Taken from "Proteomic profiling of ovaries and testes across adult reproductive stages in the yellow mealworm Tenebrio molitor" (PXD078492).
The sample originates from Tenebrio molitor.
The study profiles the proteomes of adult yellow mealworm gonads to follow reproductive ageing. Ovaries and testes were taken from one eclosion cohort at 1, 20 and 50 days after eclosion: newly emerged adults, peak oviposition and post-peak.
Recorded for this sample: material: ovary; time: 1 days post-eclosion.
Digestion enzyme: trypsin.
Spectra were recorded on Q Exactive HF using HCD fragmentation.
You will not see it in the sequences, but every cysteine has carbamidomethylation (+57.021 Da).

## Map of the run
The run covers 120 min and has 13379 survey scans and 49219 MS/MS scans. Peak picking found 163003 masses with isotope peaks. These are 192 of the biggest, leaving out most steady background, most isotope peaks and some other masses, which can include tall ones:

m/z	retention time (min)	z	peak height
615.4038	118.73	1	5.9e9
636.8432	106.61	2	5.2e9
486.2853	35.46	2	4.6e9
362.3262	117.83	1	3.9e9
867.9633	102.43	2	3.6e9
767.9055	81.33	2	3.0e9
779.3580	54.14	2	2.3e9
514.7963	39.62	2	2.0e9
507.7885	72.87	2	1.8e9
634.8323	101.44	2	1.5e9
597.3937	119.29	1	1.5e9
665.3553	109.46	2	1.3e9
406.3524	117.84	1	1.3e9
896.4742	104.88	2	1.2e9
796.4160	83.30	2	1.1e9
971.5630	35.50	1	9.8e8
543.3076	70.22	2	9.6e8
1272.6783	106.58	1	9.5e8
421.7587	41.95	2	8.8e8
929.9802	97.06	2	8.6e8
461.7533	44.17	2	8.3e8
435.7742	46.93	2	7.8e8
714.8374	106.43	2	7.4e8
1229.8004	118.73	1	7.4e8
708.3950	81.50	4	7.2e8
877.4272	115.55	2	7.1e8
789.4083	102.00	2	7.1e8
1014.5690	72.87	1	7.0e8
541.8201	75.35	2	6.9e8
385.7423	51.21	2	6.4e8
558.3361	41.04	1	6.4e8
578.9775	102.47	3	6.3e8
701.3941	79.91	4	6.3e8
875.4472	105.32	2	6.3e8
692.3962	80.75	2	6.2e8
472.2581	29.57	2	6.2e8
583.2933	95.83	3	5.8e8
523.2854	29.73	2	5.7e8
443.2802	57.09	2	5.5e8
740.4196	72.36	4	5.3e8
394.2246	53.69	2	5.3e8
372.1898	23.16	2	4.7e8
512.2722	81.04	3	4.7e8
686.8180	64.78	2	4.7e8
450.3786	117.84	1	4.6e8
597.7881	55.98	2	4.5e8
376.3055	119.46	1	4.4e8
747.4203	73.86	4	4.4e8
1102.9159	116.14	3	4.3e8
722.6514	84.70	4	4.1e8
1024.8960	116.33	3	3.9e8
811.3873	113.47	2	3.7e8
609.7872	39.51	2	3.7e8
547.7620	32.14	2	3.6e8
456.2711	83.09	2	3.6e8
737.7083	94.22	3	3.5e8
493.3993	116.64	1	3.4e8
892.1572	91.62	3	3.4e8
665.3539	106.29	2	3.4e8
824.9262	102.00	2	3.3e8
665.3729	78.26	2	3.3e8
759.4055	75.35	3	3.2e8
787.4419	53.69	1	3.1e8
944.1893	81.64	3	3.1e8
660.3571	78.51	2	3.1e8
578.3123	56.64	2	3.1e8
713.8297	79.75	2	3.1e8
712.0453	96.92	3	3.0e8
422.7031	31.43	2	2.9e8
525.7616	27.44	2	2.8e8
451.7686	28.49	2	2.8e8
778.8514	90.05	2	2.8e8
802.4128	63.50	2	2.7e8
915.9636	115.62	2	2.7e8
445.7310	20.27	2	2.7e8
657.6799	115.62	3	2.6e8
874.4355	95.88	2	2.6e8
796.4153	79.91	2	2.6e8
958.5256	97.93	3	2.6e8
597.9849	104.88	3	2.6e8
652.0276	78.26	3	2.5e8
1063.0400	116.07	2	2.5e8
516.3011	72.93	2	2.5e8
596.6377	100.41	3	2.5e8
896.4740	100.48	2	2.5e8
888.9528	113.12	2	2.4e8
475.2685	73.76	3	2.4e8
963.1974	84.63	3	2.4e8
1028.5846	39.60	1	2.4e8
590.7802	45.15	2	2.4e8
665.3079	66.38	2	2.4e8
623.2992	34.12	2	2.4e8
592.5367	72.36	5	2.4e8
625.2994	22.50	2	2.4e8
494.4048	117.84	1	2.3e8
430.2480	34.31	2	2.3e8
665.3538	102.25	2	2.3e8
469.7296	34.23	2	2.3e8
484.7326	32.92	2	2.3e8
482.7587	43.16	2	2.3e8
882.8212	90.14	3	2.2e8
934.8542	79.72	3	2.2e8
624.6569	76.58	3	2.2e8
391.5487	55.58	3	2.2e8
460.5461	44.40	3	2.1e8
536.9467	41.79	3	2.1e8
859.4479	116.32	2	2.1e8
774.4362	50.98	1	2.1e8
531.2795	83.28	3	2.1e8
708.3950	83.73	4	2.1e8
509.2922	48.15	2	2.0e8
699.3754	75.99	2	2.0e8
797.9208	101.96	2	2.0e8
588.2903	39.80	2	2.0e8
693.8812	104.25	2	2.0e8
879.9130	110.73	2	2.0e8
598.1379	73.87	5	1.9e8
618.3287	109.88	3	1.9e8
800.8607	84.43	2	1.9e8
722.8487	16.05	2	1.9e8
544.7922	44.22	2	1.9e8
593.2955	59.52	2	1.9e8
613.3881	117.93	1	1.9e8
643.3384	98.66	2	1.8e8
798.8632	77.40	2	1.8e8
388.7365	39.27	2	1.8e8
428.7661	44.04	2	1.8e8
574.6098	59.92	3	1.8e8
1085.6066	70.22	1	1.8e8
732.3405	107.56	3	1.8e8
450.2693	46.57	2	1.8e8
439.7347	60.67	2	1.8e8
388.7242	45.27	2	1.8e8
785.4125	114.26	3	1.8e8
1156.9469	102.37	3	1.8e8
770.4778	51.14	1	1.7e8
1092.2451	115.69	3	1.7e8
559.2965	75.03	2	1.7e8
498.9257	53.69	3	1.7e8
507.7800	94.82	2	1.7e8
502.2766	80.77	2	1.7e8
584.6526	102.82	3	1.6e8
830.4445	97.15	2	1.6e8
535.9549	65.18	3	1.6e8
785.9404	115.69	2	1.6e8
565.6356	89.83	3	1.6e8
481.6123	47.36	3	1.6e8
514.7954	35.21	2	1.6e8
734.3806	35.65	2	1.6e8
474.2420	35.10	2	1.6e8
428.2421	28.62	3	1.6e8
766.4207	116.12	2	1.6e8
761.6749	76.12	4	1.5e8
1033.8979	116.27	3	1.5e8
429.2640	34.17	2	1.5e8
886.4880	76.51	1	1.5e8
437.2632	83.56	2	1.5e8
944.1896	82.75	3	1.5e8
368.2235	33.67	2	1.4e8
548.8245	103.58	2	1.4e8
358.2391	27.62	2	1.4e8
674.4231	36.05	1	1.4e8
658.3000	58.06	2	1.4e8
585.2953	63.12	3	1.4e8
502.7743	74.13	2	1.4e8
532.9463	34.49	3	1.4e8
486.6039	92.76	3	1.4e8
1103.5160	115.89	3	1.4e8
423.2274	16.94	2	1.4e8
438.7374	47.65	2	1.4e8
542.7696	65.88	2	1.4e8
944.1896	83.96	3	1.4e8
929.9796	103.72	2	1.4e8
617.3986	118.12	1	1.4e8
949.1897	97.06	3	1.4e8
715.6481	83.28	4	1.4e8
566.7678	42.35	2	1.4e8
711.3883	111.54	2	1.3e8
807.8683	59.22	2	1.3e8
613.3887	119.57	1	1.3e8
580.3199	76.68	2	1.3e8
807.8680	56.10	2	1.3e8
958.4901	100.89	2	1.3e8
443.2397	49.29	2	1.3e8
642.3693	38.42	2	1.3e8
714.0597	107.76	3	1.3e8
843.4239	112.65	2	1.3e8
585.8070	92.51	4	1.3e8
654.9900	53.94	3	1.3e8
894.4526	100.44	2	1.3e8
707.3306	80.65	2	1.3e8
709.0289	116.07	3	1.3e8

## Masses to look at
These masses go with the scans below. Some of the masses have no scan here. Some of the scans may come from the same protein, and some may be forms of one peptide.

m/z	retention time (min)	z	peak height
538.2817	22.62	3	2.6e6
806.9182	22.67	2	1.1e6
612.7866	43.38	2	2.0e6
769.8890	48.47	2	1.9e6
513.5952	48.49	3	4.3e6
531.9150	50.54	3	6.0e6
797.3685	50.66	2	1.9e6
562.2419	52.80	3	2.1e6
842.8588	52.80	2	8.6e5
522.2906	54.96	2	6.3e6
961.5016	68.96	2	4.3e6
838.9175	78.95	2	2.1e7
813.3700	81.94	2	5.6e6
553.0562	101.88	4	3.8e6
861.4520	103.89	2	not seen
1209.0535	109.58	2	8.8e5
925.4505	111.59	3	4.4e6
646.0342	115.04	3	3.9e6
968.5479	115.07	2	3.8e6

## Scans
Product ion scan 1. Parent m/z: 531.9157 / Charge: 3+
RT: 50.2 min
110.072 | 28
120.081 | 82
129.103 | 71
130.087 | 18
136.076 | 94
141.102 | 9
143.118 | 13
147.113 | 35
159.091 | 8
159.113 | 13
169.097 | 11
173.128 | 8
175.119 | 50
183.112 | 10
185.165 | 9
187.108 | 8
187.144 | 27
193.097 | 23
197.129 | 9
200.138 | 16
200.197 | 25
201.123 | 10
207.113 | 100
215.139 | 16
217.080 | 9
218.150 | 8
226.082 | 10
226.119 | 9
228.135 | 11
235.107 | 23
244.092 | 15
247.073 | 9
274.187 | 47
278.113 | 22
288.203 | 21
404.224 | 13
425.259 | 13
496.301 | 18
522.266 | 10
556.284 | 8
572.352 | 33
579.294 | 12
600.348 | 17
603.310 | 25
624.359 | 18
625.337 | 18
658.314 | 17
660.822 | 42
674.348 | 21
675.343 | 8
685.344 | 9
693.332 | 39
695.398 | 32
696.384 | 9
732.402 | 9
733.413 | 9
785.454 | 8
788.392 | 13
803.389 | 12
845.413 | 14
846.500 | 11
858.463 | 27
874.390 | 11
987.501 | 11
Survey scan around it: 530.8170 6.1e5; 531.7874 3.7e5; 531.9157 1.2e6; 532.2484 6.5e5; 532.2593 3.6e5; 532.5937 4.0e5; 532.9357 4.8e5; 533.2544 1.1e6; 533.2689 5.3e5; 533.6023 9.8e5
Peaks accounted for: 175.119: y(1) | 288.203: y(2) | 425.259: y(3) | 496.301: y(4) | 624.359: y(5) | 695.398: y(6) | 858.463: y(7) | 987.501: y(8) | 235.107: b(2) | 207.113: a(2) | 110.072: imm(H) | 120.081: imm(F) | 136.076: imm(Y)
Sequence: SFENEEYAQAHLR (confidence 0.99)

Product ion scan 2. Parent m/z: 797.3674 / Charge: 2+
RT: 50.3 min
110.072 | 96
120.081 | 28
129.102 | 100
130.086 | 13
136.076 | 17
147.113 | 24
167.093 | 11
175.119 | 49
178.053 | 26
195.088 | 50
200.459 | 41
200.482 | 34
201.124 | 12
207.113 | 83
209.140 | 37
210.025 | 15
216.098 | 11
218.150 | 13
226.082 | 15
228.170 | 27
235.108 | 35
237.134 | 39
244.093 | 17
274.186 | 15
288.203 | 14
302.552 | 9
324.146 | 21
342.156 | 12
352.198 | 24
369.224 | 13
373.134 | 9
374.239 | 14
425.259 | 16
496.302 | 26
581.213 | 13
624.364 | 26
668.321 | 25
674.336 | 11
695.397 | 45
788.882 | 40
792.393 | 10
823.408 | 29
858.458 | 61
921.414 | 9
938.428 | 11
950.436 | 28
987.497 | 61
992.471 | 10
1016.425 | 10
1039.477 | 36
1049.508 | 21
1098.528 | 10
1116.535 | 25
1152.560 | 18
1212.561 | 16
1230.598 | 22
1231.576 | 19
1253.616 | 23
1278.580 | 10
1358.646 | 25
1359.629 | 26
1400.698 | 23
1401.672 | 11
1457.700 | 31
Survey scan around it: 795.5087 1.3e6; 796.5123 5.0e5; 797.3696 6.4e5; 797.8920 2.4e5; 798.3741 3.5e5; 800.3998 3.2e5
The same neutral mass as scan 1, in a different charge state and at about the same time. Recurring here: that scan's y(1), y(2), y(3), y(4), y(5), y(6), y(7) and y(8).
Peaks accounted for: 175.119: y(1) | 288.203: y(2) | 425.259: y(3) | 496.302: y(4) | 624.364: y(5) | 695.397: y(6) | 858.458: y(7) | 987.497: y(8) | 1116.535: y(9) | 1230.598: y(10) | 1359.629: y(11) | 235.108: b(2) | 1098.528: y(9)-H2O | 1212.561: y(10)-H2O | 207.113: a(2) | 373.134: int(ENE) | 110.072: imm(H) | 120.081: imm(F) | 136.076: imm(Y)
Sequence: SFENEEYAQAHLR (confidence 0.99)
Further peaks fit a co-eluting peptide: HGFTLTDQYQTQR [z=2] - 195.088: b(2) | 342.156: b(3) | 823.408: y(6) | 938.428: y(7) | 1039.477: y(8) | 1152.560: y(9) | 1253.616: y(10) | 1457.700: y(12)

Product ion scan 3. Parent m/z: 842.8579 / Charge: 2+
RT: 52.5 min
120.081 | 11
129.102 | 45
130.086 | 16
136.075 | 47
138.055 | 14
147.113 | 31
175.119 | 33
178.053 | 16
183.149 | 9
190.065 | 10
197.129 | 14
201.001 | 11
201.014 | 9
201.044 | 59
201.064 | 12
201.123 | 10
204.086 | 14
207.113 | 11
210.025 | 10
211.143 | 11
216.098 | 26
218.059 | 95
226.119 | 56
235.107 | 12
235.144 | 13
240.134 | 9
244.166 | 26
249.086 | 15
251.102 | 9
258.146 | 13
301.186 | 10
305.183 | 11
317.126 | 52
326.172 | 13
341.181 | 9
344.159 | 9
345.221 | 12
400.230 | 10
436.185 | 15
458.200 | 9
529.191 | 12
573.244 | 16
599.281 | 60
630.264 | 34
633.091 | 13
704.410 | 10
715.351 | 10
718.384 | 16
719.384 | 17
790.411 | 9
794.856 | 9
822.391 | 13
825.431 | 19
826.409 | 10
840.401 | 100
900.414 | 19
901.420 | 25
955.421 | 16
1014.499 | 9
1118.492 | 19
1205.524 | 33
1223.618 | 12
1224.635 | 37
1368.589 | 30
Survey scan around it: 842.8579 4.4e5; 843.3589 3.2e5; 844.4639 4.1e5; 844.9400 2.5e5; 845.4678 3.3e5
Peaks accounted for: 147.113: y(1) | 436.185: y(3) | 573.244: y(4) | 630.264: y(5) | 840.401: y(7) | 955.421: y(8) | 1118.492: y(9) | 1205.524: y(10) | 1368.589: y(11) | 218.059: b(2) | 317.126: b(3) | 129.102: y(1)-H2O | 130.086: y(1)-NH3 | 258.146: y(2)-H2O | 822.391: y(7)-H2O | 190.065: a(2) | 326.172: int(DPI) | 529.191: int(YSYD) | 136.075: imm(Y)
Sequence: GCVYSYDPIGHCEK (confidence 0.99)

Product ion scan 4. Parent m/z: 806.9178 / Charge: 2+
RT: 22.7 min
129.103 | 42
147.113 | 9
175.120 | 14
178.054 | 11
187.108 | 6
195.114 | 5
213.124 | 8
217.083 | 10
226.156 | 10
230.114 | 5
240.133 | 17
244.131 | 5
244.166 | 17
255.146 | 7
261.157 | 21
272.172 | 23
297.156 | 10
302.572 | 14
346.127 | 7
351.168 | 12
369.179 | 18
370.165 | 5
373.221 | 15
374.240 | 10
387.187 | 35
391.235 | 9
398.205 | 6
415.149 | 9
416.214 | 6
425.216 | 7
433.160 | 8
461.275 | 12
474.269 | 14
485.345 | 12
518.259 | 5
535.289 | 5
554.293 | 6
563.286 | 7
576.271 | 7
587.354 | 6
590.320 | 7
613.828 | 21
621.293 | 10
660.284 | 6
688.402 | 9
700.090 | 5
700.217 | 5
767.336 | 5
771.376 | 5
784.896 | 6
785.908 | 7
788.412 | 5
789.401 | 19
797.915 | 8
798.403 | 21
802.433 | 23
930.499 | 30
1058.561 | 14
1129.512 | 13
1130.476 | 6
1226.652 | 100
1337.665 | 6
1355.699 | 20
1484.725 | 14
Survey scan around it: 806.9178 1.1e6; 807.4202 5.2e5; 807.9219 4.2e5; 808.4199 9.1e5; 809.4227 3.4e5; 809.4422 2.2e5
Peaks accounted for: 175.120: y(1) | 272.172: y(2) | 373.221: y(3) | 474.269: y(4) | 587.354: y(5) | 688.402: y(6) | 802.433: y(7) | 930.499: y(8) | 1058.561: y(9) | 1226.652: y(11) | 613.828: y(11) 2+ | 1355.699: y(12) | 1484.725: y(13) | 387.187: b(3) | 255.146: y(2)-NH3 | 1337.665: y(12)-H2O | 240.133: b(2)-H2O | 369.179: b(3)-H2O | 370.165: b(3)-NH3 | 797.915: prec-H2O 2+ | 798.403: prec-NH3 2+ | 297.156: int(PAQ) | 425.216: int(PAQQ)
Sequence: KEEPAQQNTLTTPR (confidence 0.99)

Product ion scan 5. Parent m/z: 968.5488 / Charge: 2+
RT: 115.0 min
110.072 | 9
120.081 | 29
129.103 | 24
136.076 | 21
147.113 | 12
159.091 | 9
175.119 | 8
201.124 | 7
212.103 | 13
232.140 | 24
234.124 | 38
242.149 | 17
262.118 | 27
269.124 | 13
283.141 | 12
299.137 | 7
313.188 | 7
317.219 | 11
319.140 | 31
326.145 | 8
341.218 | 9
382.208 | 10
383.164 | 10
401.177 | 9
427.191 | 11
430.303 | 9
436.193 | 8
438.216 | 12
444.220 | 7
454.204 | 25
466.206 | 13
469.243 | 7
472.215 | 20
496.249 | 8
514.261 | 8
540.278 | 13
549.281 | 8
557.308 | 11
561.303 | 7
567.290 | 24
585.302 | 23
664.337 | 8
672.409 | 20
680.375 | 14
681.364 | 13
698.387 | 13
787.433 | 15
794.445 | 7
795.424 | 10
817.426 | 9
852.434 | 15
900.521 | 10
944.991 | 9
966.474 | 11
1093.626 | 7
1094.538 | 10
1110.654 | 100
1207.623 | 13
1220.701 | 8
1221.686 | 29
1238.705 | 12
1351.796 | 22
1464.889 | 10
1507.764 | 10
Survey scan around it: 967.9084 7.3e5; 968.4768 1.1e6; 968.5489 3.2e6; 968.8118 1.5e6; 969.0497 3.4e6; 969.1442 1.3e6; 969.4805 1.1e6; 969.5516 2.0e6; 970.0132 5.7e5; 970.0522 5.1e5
Peaks accounted for: 147.113: y(1) | 317.219: y(3) | 430.303: y(4) | 672.409: y(6) | 787.433: y(7) | 900.521: y(8) | 1110.654: y(10) | 1238.705: y(11) | 1351.796: y(12) | 1464.889: y(13) | 401.177: b(6) | 472.215: b(7) | 585.302: b(8) | 698.387: b(9) | 129.103: y(1)-H2O | 1093.626: y(10)-NH3 | 1220.701: y(11)-H2O | 1221.686: y(11)-NH3 | 326.145: b(5)-H2O | 383.164: b(6)-H2O | 454.204: b(7)-H2O | 567.290: b(8)-H2O | 680.375: b(9)-H2O | 444.220: a(7) | 557.308: a(8) | 242.149: int(LQ) | 313.188: int(AGAL)
Sequence: AGGSAGALLQPLLDNQIGLK (confidence 0.99)

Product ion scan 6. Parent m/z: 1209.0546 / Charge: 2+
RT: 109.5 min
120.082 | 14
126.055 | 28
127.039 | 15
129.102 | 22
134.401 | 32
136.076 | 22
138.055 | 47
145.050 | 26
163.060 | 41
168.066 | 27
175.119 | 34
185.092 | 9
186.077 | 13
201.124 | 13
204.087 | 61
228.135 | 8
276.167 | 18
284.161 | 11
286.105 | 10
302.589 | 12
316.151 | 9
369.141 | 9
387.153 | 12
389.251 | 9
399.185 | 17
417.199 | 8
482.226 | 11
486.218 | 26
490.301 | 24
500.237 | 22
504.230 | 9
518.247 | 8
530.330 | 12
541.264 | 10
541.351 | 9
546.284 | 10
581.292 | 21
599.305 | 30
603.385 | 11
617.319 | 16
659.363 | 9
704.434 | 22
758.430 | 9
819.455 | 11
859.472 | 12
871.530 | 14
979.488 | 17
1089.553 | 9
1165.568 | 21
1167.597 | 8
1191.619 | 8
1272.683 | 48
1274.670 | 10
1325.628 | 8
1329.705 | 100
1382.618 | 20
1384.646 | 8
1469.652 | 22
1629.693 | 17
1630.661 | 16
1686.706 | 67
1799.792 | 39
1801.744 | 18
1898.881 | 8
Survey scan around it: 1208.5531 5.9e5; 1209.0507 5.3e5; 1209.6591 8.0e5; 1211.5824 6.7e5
Peaks accounted for: 175.119: y(1) | 276.167: y(2) | 389.251: y(3) | 490.301: y(4) | 603.385: y(5) | 704.434: y(6) | 819.455: y(7) | 979.488: y(8) | 1165.568: y(9) | 1382.618: y(11) | 1469.652: y(12) | 1629.693: y(13) | 1686.706: y(14) | 1799.792: y(15) | 201.124: b(2) | 316.151: b(3) | 417.199: b(4) | 518.247: b(5) | 617.319: b(6) | 399.185: b(4)-H2O | 500.237: b(5)-H2O | 599.305: b(6)-H2O
Sequence: LSDTTVLGCSGCWCDTLTLTR with an M+1 precursor (confidence 0.99)

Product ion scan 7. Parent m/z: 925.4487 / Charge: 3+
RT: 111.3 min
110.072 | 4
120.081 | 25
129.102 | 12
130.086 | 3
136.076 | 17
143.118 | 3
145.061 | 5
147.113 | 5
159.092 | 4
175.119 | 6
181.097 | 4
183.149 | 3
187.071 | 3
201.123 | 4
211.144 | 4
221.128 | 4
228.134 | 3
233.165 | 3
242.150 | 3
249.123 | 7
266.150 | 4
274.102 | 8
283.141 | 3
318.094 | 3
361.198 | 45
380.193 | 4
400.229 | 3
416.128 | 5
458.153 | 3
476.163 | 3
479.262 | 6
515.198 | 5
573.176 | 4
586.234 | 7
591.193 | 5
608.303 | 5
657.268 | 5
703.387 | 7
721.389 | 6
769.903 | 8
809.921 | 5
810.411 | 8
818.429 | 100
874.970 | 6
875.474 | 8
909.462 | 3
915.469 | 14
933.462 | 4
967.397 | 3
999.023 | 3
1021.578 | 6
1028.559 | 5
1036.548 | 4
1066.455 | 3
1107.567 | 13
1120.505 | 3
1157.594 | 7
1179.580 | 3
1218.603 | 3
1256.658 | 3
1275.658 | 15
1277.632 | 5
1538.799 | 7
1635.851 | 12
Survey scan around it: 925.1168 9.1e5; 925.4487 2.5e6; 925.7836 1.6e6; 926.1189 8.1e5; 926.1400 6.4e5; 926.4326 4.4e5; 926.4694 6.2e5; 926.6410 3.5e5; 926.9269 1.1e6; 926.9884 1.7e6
Peaks accounted for: 175.119: y(1) | 361.198: y(2) | 703.387: y(5) | 915.469: y(7) | 1028.559: y(8) | 1157.594: y(9) | 1256.658: y(10) | 1538.799: y(13) | 769.903: y(13) 2+ | 1635.851: y(14) | 874.970: y(15) 2+ | 999.023: y(17) 2+ | 145.061: b(2) | 274.102: b(3) | 476.163: b(5) | 591.193: b(6) | 809.921: y(14)-NH3 2+ | 458.153: b(5)-H2O | 573.176: b(6)-H2O | 183.149: int(LP-CO) | 187.071: int(GE) | 201.123: int(VT) | 211.144: int(LP) | 221.128: int(TF-CO) | 249.123: int(TF) | 266.150: int(PPA) | 283.141: int(PAN) | 318.094: int(SDD) | 380.193: int(PPAN) | 479.262: int(PPANV) | 608.303: int(PPANVE) | 120.081: imm(F) | 159.092: imm(W) | 875.474: y(15) 2+ isotope
Sequence: SGESDDSVTFLPPANVELPDKVDWR with an M+1 precursor (confidence 0.98)

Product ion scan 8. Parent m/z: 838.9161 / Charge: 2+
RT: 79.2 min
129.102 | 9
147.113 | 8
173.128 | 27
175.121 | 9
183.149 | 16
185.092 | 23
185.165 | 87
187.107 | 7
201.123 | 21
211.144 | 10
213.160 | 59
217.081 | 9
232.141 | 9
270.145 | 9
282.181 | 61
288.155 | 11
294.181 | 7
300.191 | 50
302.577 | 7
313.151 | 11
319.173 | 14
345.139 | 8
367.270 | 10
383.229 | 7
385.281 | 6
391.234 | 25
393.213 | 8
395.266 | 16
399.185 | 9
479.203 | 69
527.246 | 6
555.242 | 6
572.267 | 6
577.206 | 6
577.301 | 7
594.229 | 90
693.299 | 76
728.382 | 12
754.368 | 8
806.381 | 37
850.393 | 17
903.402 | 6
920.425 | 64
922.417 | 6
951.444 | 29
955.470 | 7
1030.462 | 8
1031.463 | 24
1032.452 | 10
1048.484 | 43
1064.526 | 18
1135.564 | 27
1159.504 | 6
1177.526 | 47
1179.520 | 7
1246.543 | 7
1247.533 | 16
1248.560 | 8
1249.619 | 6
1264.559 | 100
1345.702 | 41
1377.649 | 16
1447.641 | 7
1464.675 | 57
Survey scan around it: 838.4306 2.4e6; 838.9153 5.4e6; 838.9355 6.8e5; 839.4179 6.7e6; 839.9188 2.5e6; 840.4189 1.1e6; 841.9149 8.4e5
Peaks accounted for: 175.121: y(1) | 232.141: y(2) | 319.173: y(3) | 479.203: y(4) | 594.229: y(5) | 693.299: y(6) | 806.381: y(7) | 920.425: y(8) | 1048.484: y(9) | 1177.526: y(10) | 1264.559: y(11) | 1377.649: y(12) | 1464.675: y(13) | 213.160: b(2) | 300.191: b(3) | 577.206: y(5)-NH3 | 903.402: y(8)-NH3 | 1031.463: y(9)-NH3 | 1246.543: y(11)-H2O | 1247.533: y(11)-NH3 | 1447.641: y(13)-NH3 | 282.181: b(3)-H2O | 395.266: b(4)-H2O | 185.165: a(2) | 173.128: int(SL-CO) | 187.107: int(VS) | 201.123: int(SL) | 217.081: int(SE) | 270.145: int(SLS-H2O) | 288.155: int(SLS) | 345.139: int(SEQ)
Sequence: LVSLSEQNLVDCSGR (confidence 0.99)
Further peaks fit a co-eluting peptide: TTQPIALTGSEGEPFK [z=2] - 147.113: y(1) | 294.181: y(2) | 391.234: y(3) | 577.301: y(5) | 850.393: y(8) | 951.444: y(9) | 1064.526: y(10) | 1135.564: y(11) | 1345.702: y(13)

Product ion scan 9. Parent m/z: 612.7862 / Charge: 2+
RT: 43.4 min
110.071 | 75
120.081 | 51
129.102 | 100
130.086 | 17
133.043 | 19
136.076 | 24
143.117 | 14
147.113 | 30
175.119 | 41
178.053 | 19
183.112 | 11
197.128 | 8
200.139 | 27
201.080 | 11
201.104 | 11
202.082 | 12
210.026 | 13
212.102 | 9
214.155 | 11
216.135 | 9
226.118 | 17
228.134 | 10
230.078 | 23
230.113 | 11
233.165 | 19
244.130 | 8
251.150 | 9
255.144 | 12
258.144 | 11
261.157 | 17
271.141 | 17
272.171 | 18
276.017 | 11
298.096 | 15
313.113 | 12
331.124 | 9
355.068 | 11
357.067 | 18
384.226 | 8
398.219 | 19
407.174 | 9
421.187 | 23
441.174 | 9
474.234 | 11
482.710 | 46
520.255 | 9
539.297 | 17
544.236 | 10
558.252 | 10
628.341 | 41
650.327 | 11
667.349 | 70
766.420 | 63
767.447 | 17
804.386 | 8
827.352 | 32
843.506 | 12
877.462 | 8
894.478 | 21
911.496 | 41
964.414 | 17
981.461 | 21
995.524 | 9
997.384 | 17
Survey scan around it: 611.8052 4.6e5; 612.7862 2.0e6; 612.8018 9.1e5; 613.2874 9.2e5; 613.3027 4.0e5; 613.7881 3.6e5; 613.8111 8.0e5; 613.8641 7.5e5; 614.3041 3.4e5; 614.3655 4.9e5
Peaks accounted for: 147.113: y(1) | 421.187: y(3) | 520.255: y(4) | 827.352: y(6) | 261.157: b(2) | 398.219: b(3) | 558.252: b(4) | 804.386: b(6) | 964.414: b(7) | 482.710: b(7) 2+ | 129.102: y(1)-H2O | 130.086: y(1)-NH3 | 244.130: y(2)-NH3 | 233.165: a(2) | 407.174: int(CFV) | 544.236: int(HCFV) | 110.071: imm(H) | 120.081: imm(F) | 133.043: imm(C(cam))
Sequence: FLHCFVCNK (confidence 0.99)

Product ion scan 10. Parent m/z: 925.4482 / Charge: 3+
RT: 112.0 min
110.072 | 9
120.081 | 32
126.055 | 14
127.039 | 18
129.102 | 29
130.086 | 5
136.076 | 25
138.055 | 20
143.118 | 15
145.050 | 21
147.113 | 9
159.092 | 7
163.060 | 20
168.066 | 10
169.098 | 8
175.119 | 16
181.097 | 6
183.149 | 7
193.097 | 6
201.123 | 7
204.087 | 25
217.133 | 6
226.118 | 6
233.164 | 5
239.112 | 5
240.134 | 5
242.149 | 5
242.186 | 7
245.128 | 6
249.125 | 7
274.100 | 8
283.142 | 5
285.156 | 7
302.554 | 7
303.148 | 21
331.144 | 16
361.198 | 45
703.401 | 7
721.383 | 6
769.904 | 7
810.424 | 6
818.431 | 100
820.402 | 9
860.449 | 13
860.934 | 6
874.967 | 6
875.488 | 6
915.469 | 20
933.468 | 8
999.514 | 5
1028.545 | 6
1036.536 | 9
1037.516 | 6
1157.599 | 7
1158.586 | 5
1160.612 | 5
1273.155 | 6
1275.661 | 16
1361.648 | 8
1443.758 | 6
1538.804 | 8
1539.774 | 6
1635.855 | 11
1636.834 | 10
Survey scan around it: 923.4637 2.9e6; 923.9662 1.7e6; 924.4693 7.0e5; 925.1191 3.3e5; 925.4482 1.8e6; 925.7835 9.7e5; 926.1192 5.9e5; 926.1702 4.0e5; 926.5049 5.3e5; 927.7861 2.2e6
Peaks accounted for: 175.119: y(1) | 361.198: y(2) | 703.401: y(5) | 818.431: y(6) | 915.469: y(7) | 1028.545: y(8) | 1157.599: y(9) | 721.383: y(12) 2+ | 1538.804: y(13) | 769.904: y(13) 2+ | 1635.855: y(14) | 874.967: y(15) 2+ | 274.100: b(3) | 283.142: int(PAN) | 285.156: int(ANV) | 120.081: imm(F) | 159.092: imm(W)
Sequence: SGESDDSVTFLPPANVELPDKVDWR with an M+1 precursor (confidence 0.99)

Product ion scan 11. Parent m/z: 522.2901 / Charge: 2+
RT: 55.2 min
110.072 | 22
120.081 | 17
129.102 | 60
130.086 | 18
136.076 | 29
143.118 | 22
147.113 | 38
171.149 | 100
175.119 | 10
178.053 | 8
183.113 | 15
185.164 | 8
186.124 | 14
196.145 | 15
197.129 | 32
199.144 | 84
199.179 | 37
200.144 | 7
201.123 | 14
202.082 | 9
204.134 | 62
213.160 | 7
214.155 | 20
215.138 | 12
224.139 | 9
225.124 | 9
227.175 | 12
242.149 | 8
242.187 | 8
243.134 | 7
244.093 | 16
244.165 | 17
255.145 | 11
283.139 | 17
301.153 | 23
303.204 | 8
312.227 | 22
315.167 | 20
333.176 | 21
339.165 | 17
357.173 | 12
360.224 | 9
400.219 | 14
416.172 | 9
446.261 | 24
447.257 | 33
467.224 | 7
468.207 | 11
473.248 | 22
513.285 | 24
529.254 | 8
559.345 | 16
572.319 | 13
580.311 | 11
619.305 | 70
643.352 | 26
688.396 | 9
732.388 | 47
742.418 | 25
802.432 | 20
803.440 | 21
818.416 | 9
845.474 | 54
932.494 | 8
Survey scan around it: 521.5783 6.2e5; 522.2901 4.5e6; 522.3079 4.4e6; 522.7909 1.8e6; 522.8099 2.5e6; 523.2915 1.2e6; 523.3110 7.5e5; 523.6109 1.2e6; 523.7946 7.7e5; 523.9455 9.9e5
Peaks accounted for: 147.113: y(1) | 204.134: y(2) | 333.176: y(3) | 446.261: y(4) | 559.345: y(5) | 802.432: y(7) | 242.149: b(2) | 129.102: y(1)-H2O | 130.086: y(1)-NH3 | 186.124: y(2)-H2O | 315.167: y(3)-H2O | 224.139: b(2)-H2O | 225.124: b(2)-NH3 | 339.165: b(3)-NH3 | 467.224: b(4)-H2O | 468.207: b(4)-NH3 | 580.311: b(5)-H2O | 214.155: a(2) | 513.285: prec-H2O 2+ | 803.440: y(7) isotope
Sequence: QLNELLEGK (confidence 0.99)

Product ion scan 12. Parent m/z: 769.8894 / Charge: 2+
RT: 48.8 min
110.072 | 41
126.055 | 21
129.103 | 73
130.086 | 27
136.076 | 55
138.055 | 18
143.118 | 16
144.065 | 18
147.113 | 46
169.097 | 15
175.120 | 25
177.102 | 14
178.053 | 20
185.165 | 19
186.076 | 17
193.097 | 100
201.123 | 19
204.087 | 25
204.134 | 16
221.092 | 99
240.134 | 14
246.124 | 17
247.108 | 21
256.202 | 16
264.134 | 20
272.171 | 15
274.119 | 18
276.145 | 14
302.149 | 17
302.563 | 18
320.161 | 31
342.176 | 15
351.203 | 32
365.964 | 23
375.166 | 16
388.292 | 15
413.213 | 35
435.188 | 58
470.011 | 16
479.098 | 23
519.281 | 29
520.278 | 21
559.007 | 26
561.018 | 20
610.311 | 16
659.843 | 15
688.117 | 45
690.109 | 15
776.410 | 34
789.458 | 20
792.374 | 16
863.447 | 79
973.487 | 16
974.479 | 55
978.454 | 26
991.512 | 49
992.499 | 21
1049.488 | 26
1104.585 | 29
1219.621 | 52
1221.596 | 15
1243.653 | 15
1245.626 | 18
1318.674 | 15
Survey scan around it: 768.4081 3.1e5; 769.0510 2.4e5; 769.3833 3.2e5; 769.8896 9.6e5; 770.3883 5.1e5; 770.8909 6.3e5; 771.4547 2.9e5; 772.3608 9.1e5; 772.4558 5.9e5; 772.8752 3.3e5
Peaks accounted for: 147.113: y(1) | 388.292: y(3) | 776.410: y(7) | 863.447: y(8) | 991.512: y(9) | 1104.585: y(10) | 1219.621: y(11) | 610.311: y(11) 2+ | 1318.674: y(12) | 659.843: y(12) 2+ | 221.092: b(2) | 320.161: b(3) | 435.188: b(4) | 129.103: y(1)-H2O | 130.086: y(1)-NH3 | 973.487: y(9)-H2O | 974.479: y(9)-NH3 | 302.149: b(3)-H2O | 193.097: a(2) | 136.076: imm(Y)
Sequence: GYVDIQSGSEDKLK (confidence 0.99)

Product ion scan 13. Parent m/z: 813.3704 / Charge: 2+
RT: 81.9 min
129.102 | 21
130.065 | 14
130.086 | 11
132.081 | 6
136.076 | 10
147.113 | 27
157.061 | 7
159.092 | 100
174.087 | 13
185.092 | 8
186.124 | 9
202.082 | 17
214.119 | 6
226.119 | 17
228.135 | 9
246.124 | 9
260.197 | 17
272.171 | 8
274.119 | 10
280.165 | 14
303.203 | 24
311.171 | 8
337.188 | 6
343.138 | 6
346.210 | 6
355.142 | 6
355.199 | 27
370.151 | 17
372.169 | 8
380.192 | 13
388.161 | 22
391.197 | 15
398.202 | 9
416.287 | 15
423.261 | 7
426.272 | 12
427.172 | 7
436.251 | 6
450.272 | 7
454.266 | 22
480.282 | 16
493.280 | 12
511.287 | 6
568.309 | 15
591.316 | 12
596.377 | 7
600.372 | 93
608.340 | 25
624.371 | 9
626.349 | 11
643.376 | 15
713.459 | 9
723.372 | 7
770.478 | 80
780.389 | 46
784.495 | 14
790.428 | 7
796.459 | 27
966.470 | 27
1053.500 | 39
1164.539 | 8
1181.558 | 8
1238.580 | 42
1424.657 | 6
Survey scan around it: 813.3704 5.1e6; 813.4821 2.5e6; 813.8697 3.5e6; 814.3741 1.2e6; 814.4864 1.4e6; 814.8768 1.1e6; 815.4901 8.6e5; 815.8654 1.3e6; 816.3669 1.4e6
Peaks accounted for: 147.113: y(1) | 260.197: y(2) | 423.261: y(3) | 480.282: y(4) | 608.340: y(5) | 723.372: y(6) | 780.389: y(7) | 966.470: y(8) | 1053.500: y(9) | 1181.558: y(10) | 1238.580: y(11) | 1424.657: y(12) | 202.082: b(2) | 388.161: b(3) | 129.102: y(1)-H2O | 130.086: y(1)-NH3 | 591.316: y(5)-NH3 | 1164.539: y(10)-NH3 | 370.151: b(3)-H2O | 427.172: b(4)-H2O | 174.087: a(2) | 246.124: int(SW-CO) | 274.119: int(SW) | 372.169: int(WGQ) | 136.076: imm(Y) | 159.092: imm(W)
Sequence: NSWGQSWGDQGYIK (confidence 0.99)

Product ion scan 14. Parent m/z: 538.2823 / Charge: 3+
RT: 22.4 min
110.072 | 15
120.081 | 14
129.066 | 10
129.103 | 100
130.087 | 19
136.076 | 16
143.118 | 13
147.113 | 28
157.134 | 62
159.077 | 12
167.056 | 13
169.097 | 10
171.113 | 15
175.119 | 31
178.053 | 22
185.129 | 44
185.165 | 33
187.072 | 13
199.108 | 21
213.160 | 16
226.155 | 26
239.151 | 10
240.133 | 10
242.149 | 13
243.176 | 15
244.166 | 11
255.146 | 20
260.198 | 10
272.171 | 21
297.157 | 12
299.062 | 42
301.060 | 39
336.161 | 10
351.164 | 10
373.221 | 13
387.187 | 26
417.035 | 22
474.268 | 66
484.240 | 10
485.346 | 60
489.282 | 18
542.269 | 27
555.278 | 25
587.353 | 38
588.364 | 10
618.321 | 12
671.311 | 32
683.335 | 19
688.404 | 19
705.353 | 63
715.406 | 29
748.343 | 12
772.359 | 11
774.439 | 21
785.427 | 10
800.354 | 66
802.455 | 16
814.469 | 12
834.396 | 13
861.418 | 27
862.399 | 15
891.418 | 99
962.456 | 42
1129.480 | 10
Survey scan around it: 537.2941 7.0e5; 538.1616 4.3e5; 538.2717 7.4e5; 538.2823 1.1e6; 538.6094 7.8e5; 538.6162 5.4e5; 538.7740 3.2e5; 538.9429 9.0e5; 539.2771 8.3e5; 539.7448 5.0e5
Same neutral mass as scan 4, in a different charge state and at about the same time. Shared peaks include scan 4's b(3), y(1), y(2), y(3), y(4), y(5) and y(6).
Peaks accounted for: 175.119: y(1) | 272.171: y(2) | 373.221: y(3) | 474.268: y(4) | 587.353: y(5) | 688.404: y(6) | 802.455: y(7) | 387.187: b(3) | 484.240: b(4) | 555.278: b(5) | 683.335: b(6) | 255.146: y(2)-NH3 | 785.427: y(7)-NH3 | 240.133: b(2)-H2O | 297.157: int(PAQ)
Sequence: KEEPAQQNTLTTPR (confidence 0.99)

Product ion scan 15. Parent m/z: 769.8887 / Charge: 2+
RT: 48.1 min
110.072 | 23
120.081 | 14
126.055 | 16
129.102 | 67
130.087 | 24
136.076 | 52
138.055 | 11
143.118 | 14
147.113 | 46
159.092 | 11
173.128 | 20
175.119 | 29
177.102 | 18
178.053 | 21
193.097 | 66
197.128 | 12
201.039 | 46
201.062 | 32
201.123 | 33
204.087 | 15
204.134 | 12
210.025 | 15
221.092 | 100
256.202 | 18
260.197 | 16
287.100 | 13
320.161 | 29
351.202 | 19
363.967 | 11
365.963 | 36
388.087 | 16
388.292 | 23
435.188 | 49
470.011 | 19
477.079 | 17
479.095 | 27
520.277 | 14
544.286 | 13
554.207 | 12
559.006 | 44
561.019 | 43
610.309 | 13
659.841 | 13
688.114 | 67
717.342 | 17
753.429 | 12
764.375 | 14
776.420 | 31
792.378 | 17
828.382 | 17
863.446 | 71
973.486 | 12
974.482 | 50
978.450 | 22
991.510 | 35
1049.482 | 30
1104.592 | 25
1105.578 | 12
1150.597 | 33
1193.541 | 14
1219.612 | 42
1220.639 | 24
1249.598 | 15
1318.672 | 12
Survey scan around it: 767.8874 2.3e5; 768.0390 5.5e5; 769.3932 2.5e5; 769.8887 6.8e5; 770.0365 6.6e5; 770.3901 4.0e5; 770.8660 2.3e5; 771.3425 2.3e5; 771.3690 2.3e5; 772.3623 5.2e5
Same precursor as scan 12. Shared peaks include that scan's y(7), y(8), y(9), y(10), y(11), y(11) 2+, y(12) and y(12) 2+.
Peaks accounted for: 147.113: y(1) | 260.197: y(2) | 388.292: y(3) | 776.420: y(7) | 863.446: y(8) | 991.510: y(9) | 1104.592: y(10) | 1219.612: y(11) | 610.309: y(11) 2+ | 1318.672: y(12) | 659.841: y(12) 2+ | 221.092: b(2) | 320.161: b(3) | 435.188: b(4) | 129.102: y(1)-H2O | 130.087: y(1)-NH3 | 973.486: y(9)-H2O | 974.482: y(9)-NH3 | 544.286: y(10)-NH3 2+ | 193.097: a(2) | 136.076: imm(Y)
Sequence: GYVDIQSGSEDKLK (confidence 0.99)

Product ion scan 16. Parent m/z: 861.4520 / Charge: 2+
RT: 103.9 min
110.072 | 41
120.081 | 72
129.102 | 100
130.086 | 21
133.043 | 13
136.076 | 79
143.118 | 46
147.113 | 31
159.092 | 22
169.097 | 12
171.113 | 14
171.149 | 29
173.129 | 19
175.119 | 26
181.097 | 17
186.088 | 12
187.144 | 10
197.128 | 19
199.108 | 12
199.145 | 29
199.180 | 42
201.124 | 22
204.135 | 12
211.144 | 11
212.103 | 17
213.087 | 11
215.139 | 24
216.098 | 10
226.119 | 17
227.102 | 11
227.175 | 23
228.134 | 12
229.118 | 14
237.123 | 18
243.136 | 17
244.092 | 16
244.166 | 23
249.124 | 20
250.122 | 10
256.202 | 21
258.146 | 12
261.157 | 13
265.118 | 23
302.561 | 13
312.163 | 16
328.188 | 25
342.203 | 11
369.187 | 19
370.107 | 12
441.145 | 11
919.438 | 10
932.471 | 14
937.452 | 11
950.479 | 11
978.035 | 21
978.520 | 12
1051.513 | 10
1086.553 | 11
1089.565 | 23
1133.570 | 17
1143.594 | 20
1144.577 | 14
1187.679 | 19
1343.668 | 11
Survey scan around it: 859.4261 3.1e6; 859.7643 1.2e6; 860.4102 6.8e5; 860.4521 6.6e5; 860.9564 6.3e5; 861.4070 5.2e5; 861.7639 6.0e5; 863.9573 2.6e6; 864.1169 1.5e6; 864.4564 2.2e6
Peaks accounted for: 147.113: y(1) | 204.135: y(2) | 932.471: y(9) | 1086.553: y(11) | 1143.594: y(12) | 265.118: b(2) | 129.102: y(1)-H2O | 130.086: y(1)-NH3 | 258.146: y(3)-NH3 | 237.123: a(2) | 133.043: imm(C(cam)) | 136.076: imm(Y)
Sequence: TYITVGGPDLLCVGAGK with an M+1 precursor (confidence 0.55)

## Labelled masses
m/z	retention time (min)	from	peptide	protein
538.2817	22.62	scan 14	KEEPAQQNTLTTPR	C2H2-type domain-containing protein (A0A8J6HCI4)
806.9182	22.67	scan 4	KEEPAQQNTLTTPR	C2H2-type domain-containing protein (A0A8J6HCI4)
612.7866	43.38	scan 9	FLHCFVCNK	C2H2-type domain-containing protein (A0A8J6HCI4)
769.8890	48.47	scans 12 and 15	GYVDIQSGSEDKLK	a variant or close relative of C1 family cathepsin L2 (Q7YXL4)
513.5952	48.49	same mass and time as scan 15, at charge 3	GYVDIQSGSEDKLK	a variant or close relative of C1 family cathepsin L2 (Q7YXL4)
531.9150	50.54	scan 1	SFENEEYAQAHLR	C2H2-type domain-containing protein (A0A8J6HCI4)
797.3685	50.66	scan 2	SFENEEYAQAHLR	C2H2-type domain-containing protein (A0A8J6HCI4)
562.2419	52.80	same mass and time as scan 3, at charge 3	GCVYSYDPIGHCEK	C2H2-type domain-containing protein (A0A8J6HCI4)
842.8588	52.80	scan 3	GCVYSYDPIGHCEK	C2H2-type domain-containing protein (A0A8J6HCI4)
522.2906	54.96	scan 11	QLNELLEGK	C2H2-type domain-containing protein (A0A8J6HCI4)
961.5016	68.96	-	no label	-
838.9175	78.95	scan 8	LVSLSEQNLVDCSGR	a variant or close relative of C1 family cathepsin L2 (Q7YXL4)
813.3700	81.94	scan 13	NSWGQSWGDQGYIK	a variant or close relative of C1 family cathepsin L2 (Q7YXL4)
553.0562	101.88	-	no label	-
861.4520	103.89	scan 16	TYITVGGPDLLCVGAGK with an M+1 precursor (uncertain)	C2H2-type domain-containing protein (A0A8J6HCI4), if the peptide is right
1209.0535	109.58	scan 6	LSDTTVLGCSGCWCDTLTLTR with an M+1 precursor	C2H2-type domain-containing protein (A0A8J6HCI4)
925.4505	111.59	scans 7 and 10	SGESDDSVTFLPPANVELPDKVDWR with an M+1 precursor	a variant or close relative of C1 family cathepsin L2 (Q7YXL4)
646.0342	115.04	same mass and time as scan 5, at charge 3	AGGSAGALLQPLLDNQIGLK	C2H2-type domain-containing protein (A0A8J6HCI4)
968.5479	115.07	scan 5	AGGSAGALLQPLLDNQIGLK	C2H2-type domain-containing protein (A0A8J6HCI4)

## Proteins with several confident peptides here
- Scans 1, 2, 3, 4, 5, 6, 9, 11 and 14: 7 peptides of C2H2-type domain-containing protein (GEV33_010905, A0A8J6HCI4). These scans cover residues 757-777, 830-843, 848-867, 993-1001, 1129-1137, 1212-1224 and 1328-1341 of its 1456 residues. Scan 16 may belong here too.
- Scans 7, 8, 10, 12, 13 and 15: 4 peptides of C1 family cathepsin L2 (Q7YXL4) or of its close relatives.